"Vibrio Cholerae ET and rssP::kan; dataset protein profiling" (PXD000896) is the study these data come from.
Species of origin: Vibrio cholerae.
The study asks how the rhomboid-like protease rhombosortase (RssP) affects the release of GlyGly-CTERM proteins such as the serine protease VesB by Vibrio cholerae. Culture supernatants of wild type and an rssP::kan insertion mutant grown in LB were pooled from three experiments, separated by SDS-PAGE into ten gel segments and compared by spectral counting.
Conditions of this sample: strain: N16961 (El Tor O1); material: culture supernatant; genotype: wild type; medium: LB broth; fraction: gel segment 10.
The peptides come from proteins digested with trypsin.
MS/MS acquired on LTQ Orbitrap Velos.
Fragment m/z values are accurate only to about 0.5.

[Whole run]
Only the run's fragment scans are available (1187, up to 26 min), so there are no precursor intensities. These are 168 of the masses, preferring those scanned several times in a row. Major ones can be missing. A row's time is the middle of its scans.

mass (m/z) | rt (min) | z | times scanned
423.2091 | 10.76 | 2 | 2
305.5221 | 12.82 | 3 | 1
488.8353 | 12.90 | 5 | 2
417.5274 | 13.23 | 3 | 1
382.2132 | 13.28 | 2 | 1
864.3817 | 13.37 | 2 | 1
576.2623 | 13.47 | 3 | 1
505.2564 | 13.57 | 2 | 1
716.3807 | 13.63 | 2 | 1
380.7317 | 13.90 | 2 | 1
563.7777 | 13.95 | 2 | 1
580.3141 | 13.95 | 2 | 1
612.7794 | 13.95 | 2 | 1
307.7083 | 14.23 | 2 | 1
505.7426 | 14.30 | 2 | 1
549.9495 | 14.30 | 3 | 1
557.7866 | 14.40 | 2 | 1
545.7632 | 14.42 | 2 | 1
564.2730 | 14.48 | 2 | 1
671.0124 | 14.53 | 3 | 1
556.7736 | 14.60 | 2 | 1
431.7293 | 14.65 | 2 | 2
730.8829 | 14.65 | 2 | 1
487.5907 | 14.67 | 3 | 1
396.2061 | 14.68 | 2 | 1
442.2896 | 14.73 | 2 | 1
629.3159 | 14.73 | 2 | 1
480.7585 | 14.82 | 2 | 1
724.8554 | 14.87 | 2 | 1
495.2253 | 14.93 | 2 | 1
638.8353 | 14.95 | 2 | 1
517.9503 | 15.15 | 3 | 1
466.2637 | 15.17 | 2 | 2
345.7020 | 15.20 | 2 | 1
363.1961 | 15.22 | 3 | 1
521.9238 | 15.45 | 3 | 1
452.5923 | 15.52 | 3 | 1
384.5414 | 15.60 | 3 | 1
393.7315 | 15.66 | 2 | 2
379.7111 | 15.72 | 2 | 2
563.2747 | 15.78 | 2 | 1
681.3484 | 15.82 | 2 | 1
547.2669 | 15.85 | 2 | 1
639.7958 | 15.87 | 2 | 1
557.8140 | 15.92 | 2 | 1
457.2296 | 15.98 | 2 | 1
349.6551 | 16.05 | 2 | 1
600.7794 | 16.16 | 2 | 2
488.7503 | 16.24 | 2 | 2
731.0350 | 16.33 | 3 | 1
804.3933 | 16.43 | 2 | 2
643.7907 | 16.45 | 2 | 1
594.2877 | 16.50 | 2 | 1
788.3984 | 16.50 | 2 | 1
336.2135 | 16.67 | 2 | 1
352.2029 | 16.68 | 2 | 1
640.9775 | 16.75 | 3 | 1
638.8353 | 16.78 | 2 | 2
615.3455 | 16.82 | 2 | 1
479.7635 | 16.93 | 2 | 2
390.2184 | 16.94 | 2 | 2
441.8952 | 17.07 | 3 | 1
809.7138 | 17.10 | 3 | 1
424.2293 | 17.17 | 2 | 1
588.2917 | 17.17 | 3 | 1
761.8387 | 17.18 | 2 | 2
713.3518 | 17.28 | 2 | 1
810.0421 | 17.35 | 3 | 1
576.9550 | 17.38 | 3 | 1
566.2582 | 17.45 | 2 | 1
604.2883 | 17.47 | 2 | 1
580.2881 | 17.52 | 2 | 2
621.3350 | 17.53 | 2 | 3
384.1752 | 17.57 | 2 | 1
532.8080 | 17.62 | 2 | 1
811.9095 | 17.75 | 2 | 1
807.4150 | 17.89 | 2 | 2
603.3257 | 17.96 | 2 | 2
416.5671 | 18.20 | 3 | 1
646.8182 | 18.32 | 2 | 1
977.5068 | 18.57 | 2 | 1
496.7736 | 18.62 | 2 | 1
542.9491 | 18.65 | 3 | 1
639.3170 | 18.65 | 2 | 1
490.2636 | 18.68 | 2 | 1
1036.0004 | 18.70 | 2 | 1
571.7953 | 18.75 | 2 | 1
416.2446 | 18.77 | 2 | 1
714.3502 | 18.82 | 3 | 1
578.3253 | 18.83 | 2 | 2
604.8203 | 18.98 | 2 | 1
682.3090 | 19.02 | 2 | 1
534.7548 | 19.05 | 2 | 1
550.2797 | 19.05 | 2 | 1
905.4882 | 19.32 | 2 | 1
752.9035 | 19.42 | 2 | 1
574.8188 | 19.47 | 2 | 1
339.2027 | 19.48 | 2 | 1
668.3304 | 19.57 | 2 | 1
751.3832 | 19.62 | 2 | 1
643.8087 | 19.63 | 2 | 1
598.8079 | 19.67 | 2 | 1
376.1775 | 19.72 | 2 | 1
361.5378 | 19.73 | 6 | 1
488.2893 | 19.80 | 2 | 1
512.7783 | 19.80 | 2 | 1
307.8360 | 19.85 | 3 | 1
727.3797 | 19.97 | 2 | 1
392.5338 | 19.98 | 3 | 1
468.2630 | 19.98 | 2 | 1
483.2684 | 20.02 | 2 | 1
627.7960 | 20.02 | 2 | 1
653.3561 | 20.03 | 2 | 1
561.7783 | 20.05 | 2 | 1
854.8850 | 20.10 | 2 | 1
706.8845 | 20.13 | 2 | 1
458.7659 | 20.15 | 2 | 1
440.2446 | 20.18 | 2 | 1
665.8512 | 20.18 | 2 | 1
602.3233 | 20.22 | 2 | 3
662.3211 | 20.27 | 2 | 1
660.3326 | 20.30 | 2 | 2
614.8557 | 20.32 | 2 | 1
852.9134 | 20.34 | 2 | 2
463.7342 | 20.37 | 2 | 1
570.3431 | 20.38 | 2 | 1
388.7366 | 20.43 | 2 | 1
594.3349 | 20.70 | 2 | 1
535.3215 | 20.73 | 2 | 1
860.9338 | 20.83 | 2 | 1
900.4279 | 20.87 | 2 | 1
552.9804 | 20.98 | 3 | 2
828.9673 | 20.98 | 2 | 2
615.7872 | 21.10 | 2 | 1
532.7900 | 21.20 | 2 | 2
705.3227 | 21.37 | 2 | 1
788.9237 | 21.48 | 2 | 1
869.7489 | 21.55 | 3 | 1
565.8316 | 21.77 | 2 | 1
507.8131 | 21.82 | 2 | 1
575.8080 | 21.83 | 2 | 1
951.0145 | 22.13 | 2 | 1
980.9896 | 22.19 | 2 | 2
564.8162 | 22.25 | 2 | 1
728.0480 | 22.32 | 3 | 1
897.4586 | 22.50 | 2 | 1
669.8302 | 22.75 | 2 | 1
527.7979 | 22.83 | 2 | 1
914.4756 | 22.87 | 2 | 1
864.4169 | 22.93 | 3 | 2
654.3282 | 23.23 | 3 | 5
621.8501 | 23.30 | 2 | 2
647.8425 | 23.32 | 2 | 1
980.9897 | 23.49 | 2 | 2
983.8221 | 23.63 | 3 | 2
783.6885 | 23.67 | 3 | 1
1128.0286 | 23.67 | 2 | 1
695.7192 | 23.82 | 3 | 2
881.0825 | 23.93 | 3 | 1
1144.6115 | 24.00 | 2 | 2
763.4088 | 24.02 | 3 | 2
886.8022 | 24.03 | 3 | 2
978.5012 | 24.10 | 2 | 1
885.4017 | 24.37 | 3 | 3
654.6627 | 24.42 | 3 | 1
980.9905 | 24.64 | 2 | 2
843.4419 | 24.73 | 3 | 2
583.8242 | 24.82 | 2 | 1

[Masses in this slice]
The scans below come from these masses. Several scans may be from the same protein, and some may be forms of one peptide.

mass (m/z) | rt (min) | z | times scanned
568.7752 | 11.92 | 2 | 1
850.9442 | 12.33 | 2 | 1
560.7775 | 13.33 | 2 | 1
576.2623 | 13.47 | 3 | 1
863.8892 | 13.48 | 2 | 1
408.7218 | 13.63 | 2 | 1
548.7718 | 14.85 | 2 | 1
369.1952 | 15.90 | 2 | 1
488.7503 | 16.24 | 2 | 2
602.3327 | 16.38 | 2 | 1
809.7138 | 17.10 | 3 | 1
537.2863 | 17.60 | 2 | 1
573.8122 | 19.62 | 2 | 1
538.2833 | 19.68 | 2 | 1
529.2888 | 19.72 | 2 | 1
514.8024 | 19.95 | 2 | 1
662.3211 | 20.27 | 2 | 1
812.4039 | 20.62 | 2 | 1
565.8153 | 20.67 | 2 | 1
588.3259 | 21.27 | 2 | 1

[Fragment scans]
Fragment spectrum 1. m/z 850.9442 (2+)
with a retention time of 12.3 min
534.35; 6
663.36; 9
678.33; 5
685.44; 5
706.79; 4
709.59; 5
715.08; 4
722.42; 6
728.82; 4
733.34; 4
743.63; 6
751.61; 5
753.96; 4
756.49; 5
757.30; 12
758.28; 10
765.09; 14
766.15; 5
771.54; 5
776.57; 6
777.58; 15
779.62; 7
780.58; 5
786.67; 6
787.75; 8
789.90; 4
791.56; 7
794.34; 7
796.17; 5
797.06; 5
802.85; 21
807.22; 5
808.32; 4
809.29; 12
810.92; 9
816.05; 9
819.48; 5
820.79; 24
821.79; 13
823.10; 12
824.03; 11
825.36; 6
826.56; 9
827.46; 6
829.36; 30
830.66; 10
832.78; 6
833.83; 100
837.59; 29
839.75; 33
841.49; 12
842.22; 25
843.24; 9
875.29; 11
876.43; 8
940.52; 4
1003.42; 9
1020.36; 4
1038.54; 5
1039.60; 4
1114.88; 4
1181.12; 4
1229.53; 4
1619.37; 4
Likeliest peptide: ALQEQKKPDETTGQK
ID confidence: 80%
Protein: Basal-body rod modification protein FlgD (VC_2198, Q9KQ09), if the peptide is right
What each peak is: 534.35 = y5; 663.36 = y6; 809.29 = b7-NH3; 826.56 = b7; 827.46 = b7+i; 842.22 = precursor-H2O^2; 875.29 = y8; 876.43 = y8+i; 1003.42 = y9; 1038.54 = b9

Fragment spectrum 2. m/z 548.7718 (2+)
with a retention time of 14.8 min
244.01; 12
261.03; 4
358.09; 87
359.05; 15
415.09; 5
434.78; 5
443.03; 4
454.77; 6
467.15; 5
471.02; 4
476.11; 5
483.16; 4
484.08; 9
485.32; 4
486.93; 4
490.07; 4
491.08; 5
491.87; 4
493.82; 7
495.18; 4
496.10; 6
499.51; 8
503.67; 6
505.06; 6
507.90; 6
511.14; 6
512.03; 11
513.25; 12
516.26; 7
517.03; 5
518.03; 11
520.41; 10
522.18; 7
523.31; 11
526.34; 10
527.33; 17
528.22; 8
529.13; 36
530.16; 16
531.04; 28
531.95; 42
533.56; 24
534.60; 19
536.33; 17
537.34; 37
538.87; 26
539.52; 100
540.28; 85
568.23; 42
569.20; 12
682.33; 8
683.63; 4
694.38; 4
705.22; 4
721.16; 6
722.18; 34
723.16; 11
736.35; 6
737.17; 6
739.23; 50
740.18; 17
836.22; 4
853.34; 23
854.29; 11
Likeliest peptide: DQNGNPLPGGK
ID confidence: 99%
Protein: Basal-body rod modification protein FlgD (VC_2198, Q9KQ09)
What each peak is: 244.01 = b2; 261.03 = y3; 358.09 = y4 or b3; 415.09 = b4; 511.14 = b5-H2O; 512.03 = b5-NH3; 529.13 = b5; 530.16 = b5+i; 539.52 = precursor-H2O^2; 568.23 = y6; 569.20 = y6+i; 682.33 = y7; 722.18 = b7-NH3; 723.16 = b7-NH3+i; 739.23 = y8 or b7; 836.22 = b8; 853.34 = y9; 854.29 = y9+i

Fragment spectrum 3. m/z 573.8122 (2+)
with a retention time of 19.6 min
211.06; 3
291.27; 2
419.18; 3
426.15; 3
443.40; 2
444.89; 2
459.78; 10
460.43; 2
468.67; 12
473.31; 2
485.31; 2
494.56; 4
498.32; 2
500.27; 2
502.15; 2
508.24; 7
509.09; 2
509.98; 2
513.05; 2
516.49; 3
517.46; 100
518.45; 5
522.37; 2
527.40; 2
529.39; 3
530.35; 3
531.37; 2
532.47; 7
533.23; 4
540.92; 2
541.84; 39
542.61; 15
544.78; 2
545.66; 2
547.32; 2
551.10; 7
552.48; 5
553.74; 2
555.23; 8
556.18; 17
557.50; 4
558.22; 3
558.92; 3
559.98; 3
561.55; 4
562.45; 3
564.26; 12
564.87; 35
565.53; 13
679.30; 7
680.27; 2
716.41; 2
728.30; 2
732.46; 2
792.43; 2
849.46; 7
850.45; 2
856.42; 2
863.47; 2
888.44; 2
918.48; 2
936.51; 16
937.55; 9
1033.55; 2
Likeliest peptide: LPSGLM[+15.9949]LGAGSK
ID confidence: 99%
Protein: Flagellar basal-body rod protein FlgG (BC353_00865, A0A395U7G1)
What each peak is: 211.06 = b2; 419.18 = y5; 459.78 = y10-H2O^2; 468.67 = y10^2; 517.46 = y11^2; 532.47 = y6; 564.87 = precursor-H2O^2; 679.30 = y7; 680.27 = y7+i; 792.43 = y8; 849.46 = y9; 850.45 = y9+i; 936.51 = y10; 937.55 = y10+i; 1033.55 = y11

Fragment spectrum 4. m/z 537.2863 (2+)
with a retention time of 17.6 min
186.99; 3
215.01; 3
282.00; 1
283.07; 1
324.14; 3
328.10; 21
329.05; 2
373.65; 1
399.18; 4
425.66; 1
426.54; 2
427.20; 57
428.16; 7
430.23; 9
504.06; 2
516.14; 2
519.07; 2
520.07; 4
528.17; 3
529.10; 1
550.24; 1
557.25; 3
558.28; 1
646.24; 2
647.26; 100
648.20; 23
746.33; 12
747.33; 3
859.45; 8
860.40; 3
Likeliest peptide: DVLVPGAAGM[+15.9949]K
ID confidence: 90%
Protein: Basal-body rod modification protein FlgD (VC_2198, Q9KQ09)
What each peak is: 186.99 = a2; 215.01 = b2; 324.14 = y7^2; 328.10 = b3; 399.18 = a4; 427.20 = b4; 428.16 = b4+i; 430.23 = y9^2; 528.17 = precursor-H2O^2; 647.26 = y7; 648.20 = y7+i; 746.33 = y8; 747.33 = y8+i; 859.45 = y9; 860.40 = y9+i

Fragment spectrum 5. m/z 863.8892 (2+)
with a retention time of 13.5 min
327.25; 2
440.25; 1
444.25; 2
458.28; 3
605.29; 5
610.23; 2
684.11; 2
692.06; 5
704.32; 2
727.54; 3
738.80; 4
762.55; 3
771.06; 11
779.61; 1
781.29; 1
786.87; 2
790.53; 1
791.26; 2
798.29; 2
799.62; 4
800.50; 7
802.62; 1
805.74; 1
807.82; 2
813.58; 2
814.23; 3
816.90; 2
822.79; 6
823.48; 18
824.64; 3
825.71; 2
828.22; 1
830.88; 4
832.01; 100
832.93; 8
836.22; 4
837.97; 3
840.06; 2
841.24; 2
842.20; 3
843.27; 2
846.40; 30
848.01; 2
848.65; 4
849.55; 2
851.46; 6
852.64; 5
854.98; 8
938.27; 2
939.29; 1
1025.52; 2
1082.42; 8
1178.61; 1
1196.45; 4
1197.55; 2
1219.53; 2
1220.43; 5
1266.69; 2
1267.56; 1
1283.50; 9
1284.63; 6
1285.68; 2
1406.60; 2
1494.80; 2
Likeliest peptide: SVSAVSNGSSM[+15.9949]VM[+15.9949]HSSK
ID confidence: 99%
Protein: Uncharacterized protein (EYB64_18595, A0A7Z7VKJ5)
What each peak is: 327.25 = b4-H2O; 444.25 = b5; 458.28 = y4; 605.29 = y5; 704.32 = y6; 727.54 = y14^2; 771.06 = y15^2; 851.46 = y7; 854.98 = precursor-H2O^2; 1025.52 = y9; 1082.42 = y10; 1196.45 = y11; 1197.55 = y11+i; 1283.50 = y12; 1284.63 = y12+i; 1406.60 = b14

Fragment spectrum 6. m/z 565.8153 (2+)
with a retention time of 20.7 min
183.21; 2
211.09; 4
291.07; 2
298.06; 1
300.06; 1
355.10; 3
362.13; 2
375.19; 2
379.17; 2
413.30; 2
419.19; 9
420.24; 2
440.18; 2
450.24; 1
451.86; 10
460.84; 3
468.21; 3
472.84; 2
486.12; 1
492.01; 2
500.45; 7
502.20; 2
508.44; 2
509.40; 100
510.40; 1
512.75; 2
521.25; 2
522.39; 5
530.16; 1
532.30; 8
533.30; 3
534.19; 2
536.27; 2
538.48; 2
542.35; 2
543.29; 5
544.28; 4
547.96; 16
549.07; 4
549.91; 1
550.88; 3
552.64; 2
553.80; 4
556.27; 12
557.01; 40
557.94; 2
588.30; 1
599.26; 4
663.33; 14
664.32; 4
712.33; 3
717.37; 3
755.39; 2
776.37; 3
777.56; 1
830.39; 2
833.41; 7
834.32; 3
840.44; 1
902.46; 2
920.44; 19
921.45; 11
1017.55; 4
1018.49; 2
Against scan 3, this peptide measures about 15.99 Da lighter. Recurring here: scan 3's b2, y5 and y6. Shifted by that mass, divided by the ion's charge: that scan's y7 to 663.33, y8 to 776.37, y9 to 833.41, y10 to 920.44, y10^2 to 460.84.
Likeliest peptide: LPSGLMLGAGSK
ID confidence: 99%
Protein: Flagellar basal-body rod protein FlgG (BC353_00865, A0A395U7G1)
What each peak is: 211.09 = b2; 355.10 = b4; 362.13 = y4; 419.19 = y5; 420.24 = y5+i; 451.86 = y10-H2O^2; 460.84 = y10^2; 468.21 = b5; 509.40 = y11^2; 532.30 = y6; 533.30 = y6+i; 557.01 = precursor-H2O^2; 599.26 = b6; 663.33 = y7; 664.32 = y7+i; 712.33 = b7; 776.37 = y8; 777.56 = y8+i; 833.41 = y9; 834.32 = y9+i; 840.44 = b9; 902.46 = y10-H2O; 920.44 = y10; 921.45 = y10+i; 1017.55 = y11; 1018.49 = y11+i

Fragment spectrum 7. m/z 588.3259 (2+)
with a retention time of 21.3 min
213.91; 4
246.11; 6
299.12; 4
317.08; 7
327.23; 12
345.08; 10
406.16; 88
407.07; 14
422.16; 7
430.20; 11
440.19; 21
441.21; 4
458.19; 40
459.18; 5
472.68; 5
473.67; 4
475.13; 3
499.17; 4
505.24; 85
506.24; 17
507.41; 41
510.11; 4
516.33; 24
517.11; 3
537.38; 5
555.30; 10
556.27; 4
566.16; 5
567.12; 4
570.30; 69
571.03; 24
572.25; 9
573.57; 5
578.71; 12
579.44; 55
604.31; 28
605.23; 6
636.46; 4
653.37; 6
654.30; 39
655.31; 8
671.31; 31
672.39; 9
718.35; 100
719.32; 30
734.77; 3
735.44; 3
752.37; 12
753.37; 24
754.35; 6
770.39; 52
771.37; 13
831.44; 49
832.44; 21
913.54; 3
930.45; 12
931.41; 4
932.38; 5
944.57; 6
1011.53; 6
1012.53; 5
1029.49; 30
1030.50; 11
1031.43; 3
Likeliest peptide: GSSLLNVVC[+57.0215]VK
ID confidence: 99%
Protein: SPOR domain-containing protein (D6U24_18470, A0A0H7G135)
What each peak is: 246.11 = y2; 317.08 = a4; 327.23 = b4-H2O; 345.08 = b4; 406.16 = y3; 407.07 = y3+i; 430.20 = a5; 440.19 = b5-H2O; 441.21 = b5-H2O+i; 458.19 = b5; 459.18 = b5+i; 505.24 = y4; 506.24 = y4+i; 516.33 = y9^2; 555.30 = b6-NH3; 556.27 = b6-NH3+i; 579.44 = precursor-H2O^2; 604.31 = y5; 605.23 = y5+i; 653.37 = b7-H2O; 654.30 = b7-NH3; 655.31 = b7-NH3+i; 671.31 = b7; 672.39 = b7+i; 718.35 = y6; 719.32 = y6+i; 752.37 = b8-H2O; 753.37 = b8-NH3; 754.35 = b8-NH3+i; 770.39 = b8; 771.37 = b8+i; 831.44 = y7; 832.44 = y7+i; 913.54 = b9-NH3; 930.45 = b9; 931.41 = b9+i; 944.57 = y8; 1011.53 = b10-H2O; 1029.49 = b10; 1030.50 = b10+i

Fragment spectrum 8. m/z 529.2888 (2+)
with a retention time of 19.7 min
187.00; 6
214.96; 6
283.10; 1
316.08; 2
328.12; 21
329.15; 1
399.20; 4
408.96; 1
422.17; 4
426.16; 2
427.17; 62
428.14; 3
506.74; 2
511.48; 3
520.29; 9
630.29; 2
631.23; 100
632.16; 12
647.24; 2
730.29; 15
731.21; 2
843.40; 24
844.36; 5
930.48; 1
Compared with scan 4, this peptide measures about 15.99 Da lighter. The peaks in common include that scan's b2, b3 and b4. Shifted by that mass, divided by the ion's charge: scan 4's y7 to 631.23, y8 to 730.29, y9 to 843.40, y9^2 to 422.17.
Likeliest peptide: DVLVPGAAGMK
ID confidence: 90%
Protein: Basal-body rod modification protein FlgD (VC_2198, Q9KQ09)
What each peak is: 187.00 = a2; 214.96 = b2; 328.12 = b3; 399.20 = a4; 422.17 = y9^2; 427.17 = b4; 428.14 = b4+i; 520.29 = precursor-H2O^2; 631.23 = y7; 632.16 = y7+i; 730.29 = y8; 731.21 = y8+i; 843.40 = y9; 844.36 = y9+i

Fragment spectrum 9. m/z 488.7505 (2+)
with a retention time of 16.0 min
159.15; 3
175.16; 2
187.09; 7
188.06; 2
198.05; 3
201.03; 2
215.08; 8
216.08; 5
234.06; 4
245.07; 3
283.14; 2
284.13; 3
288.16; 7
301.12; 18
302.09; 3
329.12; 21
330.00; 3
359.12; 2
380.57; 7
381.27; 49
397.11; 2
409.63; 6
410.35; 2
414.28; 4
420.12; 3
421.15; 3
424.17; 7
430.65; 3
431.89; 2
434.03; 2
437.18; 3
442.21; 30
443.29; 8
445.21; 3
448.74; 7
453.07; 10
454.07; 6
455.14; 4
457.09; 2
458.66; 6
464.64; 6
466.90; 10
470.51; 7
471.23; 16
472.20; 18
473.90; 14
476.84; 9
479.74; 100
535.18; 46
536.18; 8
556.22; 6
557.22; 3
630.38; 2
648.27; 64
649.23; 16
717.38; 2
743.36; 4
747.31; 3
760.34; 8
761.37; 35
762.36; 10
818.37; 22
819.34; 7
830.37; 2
Likeliest peptide: ASGLLDGESK
ID confidence: 99%
Protein: Basal-body rod modification protein FlgD (VC_2198, Q9KQ09)
What each peak is: 159.15 = b2; 198.05 = b3-H2O; 234.06 = y2; 301.12 = a4; 329.12 = b4; 381.27 = y7^2; 420.12 = y4; 424.17 = b5-H2O; 442.21 = b5; 443.29 = b5+i; 453.07 = y9^2; 479.74 = precursor-H2O^2; 535.18 = y5; 536.18 = y5+i; 648.27 = y6; 649.23 = y6+i; 761.37 = y7; 762.36 = y7+i; 818.37 = y8; 819.34 = y8+i; 830.37 = b9

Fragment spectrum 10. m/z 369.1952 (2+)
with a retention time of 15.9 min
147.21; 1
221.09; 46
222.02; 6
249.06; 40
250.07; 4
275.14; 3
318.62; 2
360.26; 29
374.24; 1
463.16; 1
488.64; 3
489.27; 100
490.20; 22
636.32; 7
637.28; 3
Likeliest peptide: TFDVGAK
ID confidence: 95%
Protein: Basal-body rod modification protein FlgD (VC_2198, Q9KQ09)
What each peak is: 147.21 = y1; 221.09 = a2; 249.06 = b2; 275.14 = y3; 318.62 = y6^2; 360.26 = precursor-H2O^2; 374.24 = y4; 463.16 = b4; 489.27 = y5; 490.20 = y5+i; 636.32 = y6; 637.28 = y6+i

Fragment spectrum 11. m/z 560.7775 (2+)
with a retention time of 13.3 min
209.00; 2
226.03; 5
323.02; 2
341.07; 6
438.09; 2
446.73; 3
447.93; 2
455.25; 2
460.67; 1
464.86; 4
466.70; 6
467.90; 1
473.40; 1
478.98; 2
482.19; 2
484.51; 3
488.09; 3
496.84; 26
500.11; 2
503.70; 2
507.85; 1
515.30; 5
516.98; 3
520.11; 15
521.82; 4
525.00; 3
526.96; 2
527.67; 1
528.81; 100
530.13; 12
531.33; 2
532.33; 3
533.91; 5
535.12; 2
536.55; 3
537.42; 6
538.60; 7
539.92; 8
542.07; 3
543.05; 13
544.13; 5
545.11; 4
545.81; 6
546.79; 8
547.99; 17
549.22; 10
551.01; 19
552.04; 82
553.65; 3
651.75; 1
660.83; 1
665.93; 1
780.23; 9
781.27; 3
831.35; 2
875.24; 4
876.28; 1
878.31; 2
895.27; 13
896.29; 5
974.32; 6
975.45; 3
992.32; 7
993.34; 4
Likeliest peptide: KPDGGMAAM[+15.9949]VK
ID confidence: 70%
Alternatives: KPDGGM[+15.9949]AAMVK (prob. 25%)
These differ only in where the modification sits.
Protein: Basal-body rod modification protein FlgD (VC_2198, Q9KQ09)
What each peak is (best match): 209.00 = b2-NH3; 226.03 = b2; 341.07 = b3; 438.09 = b5-NH3; 455.25 = b5; 496.84 = y10^2; 552.04 = precursor-H2O^2; 780.23 = y8; 781.27 = y8+i; 875.24 = b9; 876.28 = b9+i; 895.27 = y9; 896.29 = y9+i; 992.32 = y10; 993.34 = y10+i

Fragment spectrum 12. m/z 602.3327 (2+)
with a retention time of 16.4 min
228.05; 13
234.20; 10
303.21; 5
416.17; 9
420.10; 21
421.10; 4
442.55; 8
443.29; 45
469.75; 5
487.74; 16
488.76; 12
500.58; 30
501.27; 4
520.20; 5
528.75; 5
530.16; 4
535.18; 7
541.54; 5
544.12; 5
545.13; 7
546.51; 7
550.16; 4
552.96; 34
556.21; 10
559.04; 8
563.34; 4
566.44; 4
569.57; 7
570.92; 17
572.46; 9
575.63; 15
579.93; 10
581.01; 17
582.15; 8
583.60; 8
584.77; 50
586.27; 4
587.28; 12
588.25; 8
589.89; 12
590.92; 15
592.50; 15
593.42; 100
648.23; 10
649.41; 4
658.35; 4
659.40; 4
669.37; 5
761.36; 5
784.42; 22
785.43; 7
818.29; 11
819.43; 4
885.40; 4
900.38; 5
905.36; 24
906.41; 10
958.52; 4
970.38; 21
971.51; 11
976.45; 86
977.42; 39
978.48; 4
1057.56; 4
Against scan 9, this peptide measures about 227.16 Da heavier. The peaks in common include scan 9's y2, y4, y5, y6, y7 and y8. Moved by the same mass: scan 9's b4 to 556.21 (b6 here), b5 to 669.37 (b7 here), b9 to 1057.56 (b11 here).
Likeliest peptide: VKASGLLDGESK
ID confidence: 99%
Protein: Basal-body rod modification protein FlgD (VC_2198, Q9KQ09)
What each peak is: 228.05 = b2; 234.20 = y2; 420.10 = y4; 421.10 = y4+i; 443.29 = b5; 535.18 = y5; 552.96 = y11^2; 556.21 = b6; 593.42 = precursor-H2O^2; 648.23 = y6; 649.41 = y6+i; 669.37 = b7; 761.36 = y7; 784.42 = b8; 785.43 = b8+i; 818.29 = y8; 819.43 = y8+i; 905.36 = y9; 906.41 = y9+i; 958.52 = y10-H2O; 970.38 = b10; 971.51 = b10+i; 976.45 = y10; 977.42 = y10+i; 1057.56 = b11

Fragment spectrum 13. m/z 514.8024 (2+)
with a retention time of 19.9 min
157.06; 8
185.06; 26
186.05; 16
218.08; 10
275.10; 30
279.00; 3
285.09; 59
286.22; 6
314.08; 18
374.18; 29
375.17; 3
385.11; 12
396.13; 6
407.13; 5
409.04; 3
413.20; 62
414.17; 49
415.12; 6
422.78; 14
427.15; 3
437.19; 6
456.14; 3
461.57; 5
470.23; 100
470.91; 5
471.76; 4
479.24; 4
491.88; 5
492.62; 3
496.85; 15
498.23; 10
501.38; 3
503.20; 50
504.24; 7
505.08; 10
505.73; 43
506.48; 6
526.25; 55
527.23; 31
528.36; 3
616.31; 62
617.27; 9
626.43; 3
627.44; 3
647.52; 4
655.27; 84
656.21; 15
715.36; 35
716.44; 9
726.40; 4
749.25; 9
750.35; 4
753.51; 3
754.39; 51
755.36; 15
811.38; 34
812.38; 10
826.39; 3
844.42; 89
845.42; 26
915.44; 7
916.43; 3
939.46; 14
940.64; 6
Likeliest peptide: LAEVLEVGKA
ID confidence: 99%
Protein: Basal-body rod modification protein FlgD (VC_2198, Q9KQ09)
What each peak is: 157.06 = a2; 185.06 = b2; 218.08 = y2; 275.10 = y3; 314.08 = b3; 374.18 = y4; 375.17 = y4+i; 385.11 = a4; 413.20 = b4; 422.78 = y8^2; 470.23 = b9^2; 498.23 = a5; 503.20 = y5; 504.24 = y5+i; 505.73 = precursor-H2O^2; 526.25 = b5; 616.31 = y6; 617.27 = y6+i; 655.27 = b6; 656.21 = b6+i; 715.36 = y7; 716.44 = y7+i; 726.40 = a7; 754.39 = b7; 755.36 = b7+i; 811.38 = b8; 812.38 = b8+i; 826.39 = y8-H2O; 844.42 = y8; 845.42 = y8+i; 915.44 = y9; 916.43 = y9+i; 939.46 = b9; 940.64 = b9+i

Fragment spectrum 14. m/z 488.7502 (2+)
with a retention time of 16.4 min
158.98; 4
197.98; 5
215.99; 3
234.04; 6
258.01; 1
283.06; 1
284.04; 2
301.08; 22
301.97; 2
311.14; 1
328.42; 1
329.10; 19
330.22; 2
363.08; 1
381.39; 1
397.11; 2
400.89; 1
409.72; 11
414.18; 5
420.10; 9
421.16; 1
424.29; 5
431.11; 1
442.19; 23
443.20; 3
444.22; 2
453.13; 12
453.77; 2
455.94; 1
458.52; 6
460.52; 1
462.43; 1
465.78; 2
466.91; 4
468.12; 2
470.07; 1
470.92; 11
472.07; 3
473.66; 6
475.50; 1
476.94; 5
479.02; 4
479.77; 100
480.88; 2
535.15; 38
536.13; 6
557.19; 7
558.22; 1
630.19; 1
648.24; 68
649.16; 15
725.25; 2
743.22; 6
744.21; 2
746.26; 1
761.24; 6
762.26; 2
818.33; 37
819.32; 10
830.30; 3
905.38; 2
The same precursor as scan 9 and at about the same time. Shared peaks include that scan's b9, y2, y4, y5, y6, y7, y8 and y9^2.
Likeliest peptide: ASGLLDGESK
ID confidence: 99%
Protein: Basal-body rod modification protein FlgD (VC_2198, Q9KQ09)
What each peak is: 158.98 = b2; 197.98 = b3-H2O; 234.04 = y2; 301.08 = a4; 329.10 = b4; 409.72 = y8^2; 414.18 = a5; 420.10 = y4; 421.16 = y4+i; 424.29 = b5-H2O; 442.19 = b5; 443.20 = b5+i; 453.13 = y9^2; 479.77 = precursor-H2O^2; 535.15 = y5; 536.13 = y5+i; 557.19 = b6; 558.22 = b6+i; 648.24 = y6; 649.16 = y6+i; 743.22 = b8; 761.24 = y7; 762.26 = y7+i; 818.33 = y8; 819.32 = y8+i; 830.30 = b9

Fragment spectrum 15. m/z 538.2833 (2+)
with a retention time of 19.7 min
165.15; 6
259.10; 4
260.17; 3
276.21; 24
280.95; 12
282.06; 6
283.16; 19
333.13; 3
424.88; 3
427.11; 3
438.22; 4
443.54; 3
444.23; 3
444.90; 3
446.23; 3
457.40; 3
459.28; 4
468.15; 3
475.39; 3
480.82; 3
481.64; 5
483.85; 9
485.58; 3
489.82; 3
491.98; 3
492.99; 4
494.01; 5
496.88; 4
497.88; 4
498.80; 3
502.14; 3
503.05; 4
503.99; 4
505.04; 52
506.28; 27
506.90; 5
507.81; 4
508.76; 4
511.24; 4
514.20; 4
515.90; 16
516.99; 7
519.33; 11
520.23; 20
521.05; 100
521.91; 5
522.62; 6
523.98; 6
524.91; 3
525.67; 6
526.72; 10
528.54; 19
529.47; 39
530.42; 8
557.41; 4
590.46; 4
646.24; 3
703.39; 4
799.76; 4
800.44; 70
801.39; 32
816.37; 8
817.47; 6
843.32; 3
Likeliest peptide: M[+15.9949]QPALWVSK
ID confidence: 95%
Protein: Flagellar basal-body rod protein FlgG (BC353_00865, A0A395U7G1)
What each peak is: 259.10 = b2-NH3; 276.21 = b2; 333.13 = y3; 427.11 = b4-NH3; 444.23 = b4; 519.33 = y4; 529.47 = precursor-H2O^2; 557.41 = b5; 703.39 = y6; 800.44 = y7; 801.39 = y7+i

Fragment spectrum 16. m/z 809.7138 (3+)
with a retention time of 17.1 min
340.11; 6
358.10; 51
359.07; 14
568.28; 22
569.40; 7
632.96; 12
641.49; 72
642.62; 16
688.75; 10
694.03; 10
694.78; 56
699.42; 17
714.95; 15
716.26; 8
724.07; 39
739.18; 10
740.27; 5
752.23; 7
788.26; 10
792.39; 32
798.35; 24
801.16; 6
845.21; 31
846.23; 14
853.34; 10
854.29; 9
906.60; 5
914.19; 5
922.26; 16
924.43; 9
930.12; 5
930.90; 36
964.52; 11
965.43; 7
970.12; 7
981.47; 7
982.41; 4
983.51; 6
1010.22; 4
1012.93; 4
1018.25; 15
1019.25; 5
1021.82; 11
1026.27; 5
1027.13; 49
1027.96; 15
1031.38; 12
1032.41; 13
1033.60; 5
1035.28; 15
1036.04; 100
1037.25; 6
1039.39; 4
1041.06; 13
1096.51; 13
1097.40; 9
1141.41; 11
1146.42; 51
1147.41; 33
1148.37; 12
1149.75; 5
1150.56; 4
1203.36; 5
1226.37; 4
Likeliest peptide: SSGDNRVEWDGKDQNGNPLPGGK
ID confidence: 99%
Protein: Basal-body rod modification protein FlgD (VC_2198, Q9KQ09)
What each peak is: 340.11 = y4-H2O; 358.10 = y4; 359.07 = y4+i; 568.28 = y6; 569.40 = y6+i; 641.49 = y13^2; 714.95 = b13-H2O^2; 716.26 = b7; 724.07 = b13^2; 788.26 = b14^2; 845.21 = b15^2 or b8; 853.34 = y9; 964.52 = y10-NH3; 965.43 = y10-NH3+i; 981.47 = y10; 982.41 = y10+i; 1031.38 = b9; 1032.41 = y19-NH3^2 or y19-H2O^2; 1035.28 = b19^2; 1041.06 = y19^2; 1096.51 = y11; 1097.40 = y11+i; 1141.41 = b22^2; 1146.42 = b10; 1147.41 = b10+i; 1203.36 = b11

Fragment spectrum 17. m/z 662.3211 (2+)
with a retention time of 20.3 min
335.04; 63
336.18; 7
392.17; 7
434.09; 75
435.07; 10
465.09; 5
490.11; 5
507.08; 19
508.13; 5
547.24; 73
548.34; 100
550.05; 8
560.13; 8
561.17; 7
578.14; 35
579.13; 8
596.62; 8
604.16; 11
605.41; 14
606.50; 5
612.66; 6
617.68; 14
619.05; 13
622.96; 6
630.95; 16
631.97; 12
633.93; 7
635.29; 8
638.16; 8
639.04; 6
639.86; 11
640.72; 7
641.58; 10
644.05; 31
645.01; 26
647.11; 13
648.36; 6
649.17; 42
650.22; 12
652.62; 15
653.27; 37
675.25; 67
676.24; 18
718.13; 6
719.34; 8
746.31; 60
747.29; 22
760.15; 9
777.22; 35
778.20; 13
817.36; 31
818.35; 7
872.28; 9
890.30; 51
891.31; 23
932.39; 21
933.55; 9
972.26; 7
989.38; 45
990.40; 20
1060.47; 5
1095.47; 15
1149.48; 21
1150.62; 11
Likeliest peptide: LDYDAAQIVC[+57.0215]R
ID confidence: 99%
Protein: SPOR domain-containing protein (D6U24_18470, A0A0H7G135)
What each peak is: 335.04 = y2; 392.17 = b3; 434.09 = y3; 435.07 = y3+i; 490.11 = b4-NH3; 507.08 = b4; 508.13 = b4+i; 547.24 = y4; 548.34 = y9^2; 550.05 = a5; 560.13 = b5-H2O; 578.14 = b5; 579.13 = b5+i; 596.62 = y10-H2O^2; 649.17 = b6; 650.22 = b6+i; 653.27 = precursor-H2O^2; 675.25 = y5; 676.24 = y5+i; 746.31 = y6; 747.29 = y6+i; 760.15 = b7-NH3; 777.22 = b7; 778.20 = b7+i; 817.36 = y7; 818.35 = y7+i; 872.28 = b8-H2O; 890.30 = b8; 891.31 = b8+i; 932.39 = y8; 933.55 = y8+i; 989.38 = b9; 990.40 = b9+i; 1095.47 = y9; 1149.48 = b10; 1150.62 = b10+i

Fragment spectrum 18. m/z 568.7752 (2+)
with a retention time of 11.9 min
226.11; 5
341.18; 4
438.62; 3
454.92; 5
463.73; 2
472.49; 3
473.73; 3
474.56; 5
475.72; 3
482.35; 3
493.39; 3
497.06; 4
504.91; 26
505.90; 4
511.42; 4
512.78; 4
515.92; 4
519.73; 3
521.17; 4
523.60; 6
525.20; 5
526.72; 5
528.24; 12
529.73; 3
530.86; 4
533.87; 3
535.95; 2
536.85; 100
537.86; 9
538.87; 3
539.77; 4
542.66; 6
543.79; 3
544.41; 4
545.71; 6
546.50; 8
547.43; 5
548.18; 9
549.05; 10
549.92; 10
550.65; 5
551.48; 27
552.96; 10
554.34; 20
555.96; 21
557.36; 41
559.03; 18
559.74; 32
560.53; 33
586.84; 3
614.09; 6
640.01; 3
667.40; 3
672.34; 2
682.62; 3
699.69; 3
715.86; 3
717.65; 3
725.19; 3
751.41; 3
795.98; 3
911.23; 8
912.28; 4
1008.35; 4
Likeliest peptide: KPDGGM[+15.9949]AAM[+15.9949]VK
ID confidence: 90%
Protein: Basal-body rod modification protein FlgD (VC_2198, Q9KQ09)
What each peak is: 226.11 = b2; 341.18 = b3; 504.91 = y10^2; 559.74 = precursor-H2O^2; 1008.35 = y10

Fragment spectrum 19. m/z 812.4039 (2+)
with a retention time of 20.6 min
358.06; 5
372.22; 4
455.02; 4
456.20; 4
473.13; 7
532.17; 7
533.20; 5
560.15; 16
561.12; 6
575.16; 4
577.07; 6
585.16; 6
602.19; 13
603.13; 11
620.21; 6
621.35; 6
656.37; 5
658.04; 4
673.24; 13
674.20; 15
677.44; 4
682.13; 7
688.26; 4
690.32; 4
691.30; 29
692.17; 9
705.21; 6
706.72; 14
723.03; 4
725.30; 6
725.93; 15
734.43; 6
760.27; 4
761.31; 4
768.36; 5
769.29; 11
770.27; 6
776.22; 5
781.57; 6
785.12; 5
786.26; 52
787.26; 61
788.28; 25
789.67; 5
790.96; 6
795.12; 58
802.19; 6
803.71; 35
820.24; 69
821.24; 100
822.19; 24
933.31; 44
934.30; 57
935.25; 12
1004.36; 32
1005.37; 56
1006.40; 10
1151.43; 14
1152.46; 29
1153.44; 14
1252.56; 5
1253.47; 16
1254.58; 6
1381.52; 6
Likeliest peptide: VGSQTFALPYSDNPK
ID confidence: 99%
Protein: SPOR domain-containing protein (D6U24_18470, A0A0H7G135)
What each peak is: 358.06 = y3; 560.15 = y5; 561.12 = y5+i; 602.19 = b6-H2O; 620.21 = b6; 673.24 = b7-H2O; 674.20 = b7-NH3; 691.30 = b7; 692.17 = b7+i; 705.21 = y6-H2O; 734.43 = y13^2; 786.26 = b8-H2O; 787.26 = b8-NH3; 788.28 = b8-NH3+i; 802.19 = y7-H2O; 803.71 = precursor-H2O^2; 820.24 = y7; 933.31 = y8; 1004.36 = y9; 1151.43 = y10 or b11; 1252.56 = y11

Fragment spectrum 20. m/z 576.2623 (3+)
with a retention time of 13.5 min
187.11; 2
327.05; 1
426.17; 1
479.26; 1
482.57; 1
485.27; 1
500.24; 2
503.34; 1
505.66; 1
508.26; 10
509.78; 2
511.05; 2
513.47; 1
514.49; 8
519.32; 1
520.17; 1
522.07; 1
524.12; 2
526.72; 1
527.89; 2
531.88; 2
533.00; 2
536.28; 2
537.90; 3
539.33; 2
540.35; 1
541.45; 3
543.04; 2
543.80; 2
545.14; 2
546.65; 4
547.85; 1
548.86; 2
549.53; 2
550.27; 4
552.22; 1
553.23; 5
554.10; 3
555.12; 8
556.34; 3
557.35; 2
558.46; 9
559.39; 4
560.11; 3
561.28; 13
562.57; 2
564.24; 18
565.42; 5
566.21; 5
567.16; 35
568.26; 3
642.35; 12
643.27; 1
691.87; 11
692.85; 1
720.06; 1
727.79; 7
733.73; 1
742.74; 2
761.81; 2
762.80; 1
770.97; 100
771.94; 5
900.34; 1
Likeliest peptide: SVSAVSNGSSM[+15.9949]VM[+15.9949]HSSK
ID confidence: 85%
Protein: Uncharacterized protein (EYB64_18595, A0A7Z7VKJ5)
What each peak is: 187.11 = b2; 508.26 = y15-H2O^3; 642.35 = y12^2; 691.87 = y13^2; 770.97 = y15^2

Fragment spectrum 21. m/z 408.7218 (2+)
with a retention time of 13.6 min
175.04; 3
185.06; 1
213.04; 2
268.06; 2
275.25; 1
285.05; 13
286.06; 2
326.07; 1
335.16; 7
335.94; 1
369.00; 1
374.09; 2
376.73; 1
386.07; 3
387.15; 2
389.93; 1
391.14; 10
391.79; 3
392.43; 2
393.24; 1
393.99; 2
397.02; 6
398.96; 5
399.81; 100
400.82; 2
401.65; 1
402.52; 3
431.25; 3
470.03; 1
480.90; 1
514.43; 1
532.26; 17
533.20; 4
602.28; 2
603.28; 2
Likeliest peptide: FHTGVAGK
ID confidence: 95%
Protein: Fumarate reductase subunit D (frdD, Q9KNS2)
What each peak is: 285.05 = b2; 335.16 = y7^2; 374.09 = y4; 386.07 = b3; 399.81 = precursor-H2O^2; 431.25 = y5; 532.26 = y6; 533.20 = y6+i

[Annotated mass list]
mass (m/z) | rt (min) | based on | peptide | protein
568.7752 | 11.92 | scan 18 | KPDGGM[+15.9949]AAM[+15.9949]VK | Basal-body rod modification protein FlgD (Q9KQ09)
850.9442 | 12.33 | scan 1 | ALQEQKKPDETTGQK (uncertain) | Basal-body rod modification protein FlgD (Q9KQ09), if the peptide is right
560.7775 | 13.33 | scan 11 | KPDGGMAAM[+15.9949]VK (site uncertain) | Basal-body rod modification protein FlgD (Q9KQ09)
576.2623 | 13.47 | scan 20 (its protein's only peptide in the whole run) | SVSAVSNGSSM[+15.9949]VM[+15.9949]HSSK | Uncharacterized protein (A0A7Z7VKJ5) (rests on one peptide)
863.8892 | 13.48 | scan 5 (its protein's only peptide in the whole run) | SVSAVSNGSSM[+15.9949]VM[+15.9949]HSSK | Uncharacterized protein (A0A7Z7VKJ5) (rests on one peptide)
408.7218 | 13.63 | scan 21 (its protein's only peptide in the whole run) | FHTGVAGK | frdD (rests on one peptide)
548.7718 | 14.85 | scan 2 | DQNGNPLPGGK | Basal-body rod modification protein FlgD (Q9KQ09)
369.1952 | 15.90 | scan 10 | TFDVGAK | Basal-body rod modification protein FlgD (Q9KQ09)
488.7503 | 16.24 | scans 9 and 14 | ASGLLDGESK | Basal-body rod modification protein FlgD (Q9KQ09)
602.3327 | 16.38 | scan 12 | VKASGLLDGESK | Basal-body rod modification protein FlgD (Q9KQ09)
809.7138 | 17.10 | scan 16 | SSGDNRVEWDGKDQNGNPLPGGK | Basal-body rod modification protein FlgD (Q9KQ09)
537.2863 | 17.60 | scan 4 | DVLVPGAAGM[+15.9949]K | Basal-body rod modification protein FlgD (Q9KQ09)
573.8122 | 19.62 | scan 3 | LPSGLM[+15.9949]LGAGSK | Flagellar basal-body rod protein FlgG (A0A395U7G1)
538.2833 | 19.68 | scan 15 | M[+15.9949]QPALWVSK | Flagellar basal-body rod protein FlgG (A0A395U7G1)
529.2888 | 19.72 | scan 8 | DVLVPGAAGMK | Basal-body rod modification protein FlgD (Q9KQ09)
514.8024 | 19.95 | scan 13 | LAEVLEVGKA | Basal-body rod modification protein FlgD (Q9KQ09)
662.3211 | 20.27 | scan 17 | LDYDAAQIVC[+57.0215]R | SPOR domain-containing protein (A0A0H7G135)
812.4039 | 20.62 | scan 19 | VGSQTFALPYSDNPK | SPOR domain-containing protein (A0A0H7G135)
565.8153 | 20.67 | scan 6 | LPSGLMLGAGSK | Flagellar basal-body rod protein FlgG (A0A395U7G1)
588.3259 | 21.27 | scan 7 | GSSLLNVVC[+57.0215]VK | SPOR domain-containing protein (A0A0H7G135)

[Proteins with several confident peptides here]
- Scans 2, 4, 8, 9, 10, 11, 12, 13, 14, 16 and 18: 8 peptides of Basal-body rod modification protein FlgD (VC_2198, Q9KQ09). These scans cover residues 105-126, 148-177, 180-191 and 226-235 of its 235 residues. Scan 1 may belong here too.
- Scans 3, 6 and 15: 2 peptides of Flagellar basal-body rod protein FlgG (BC353_00865, A0A395U7G1). These scans cover residues 1-9 and 62-73 of its 262 residues.
- Scans 7, 17 and 19: 3 peptides of SPOR domain-containing protein (D6U24_18470, A0A0H7G135). These scans cover residues 216-230, 244-254 and 305-315 of its 315 residues.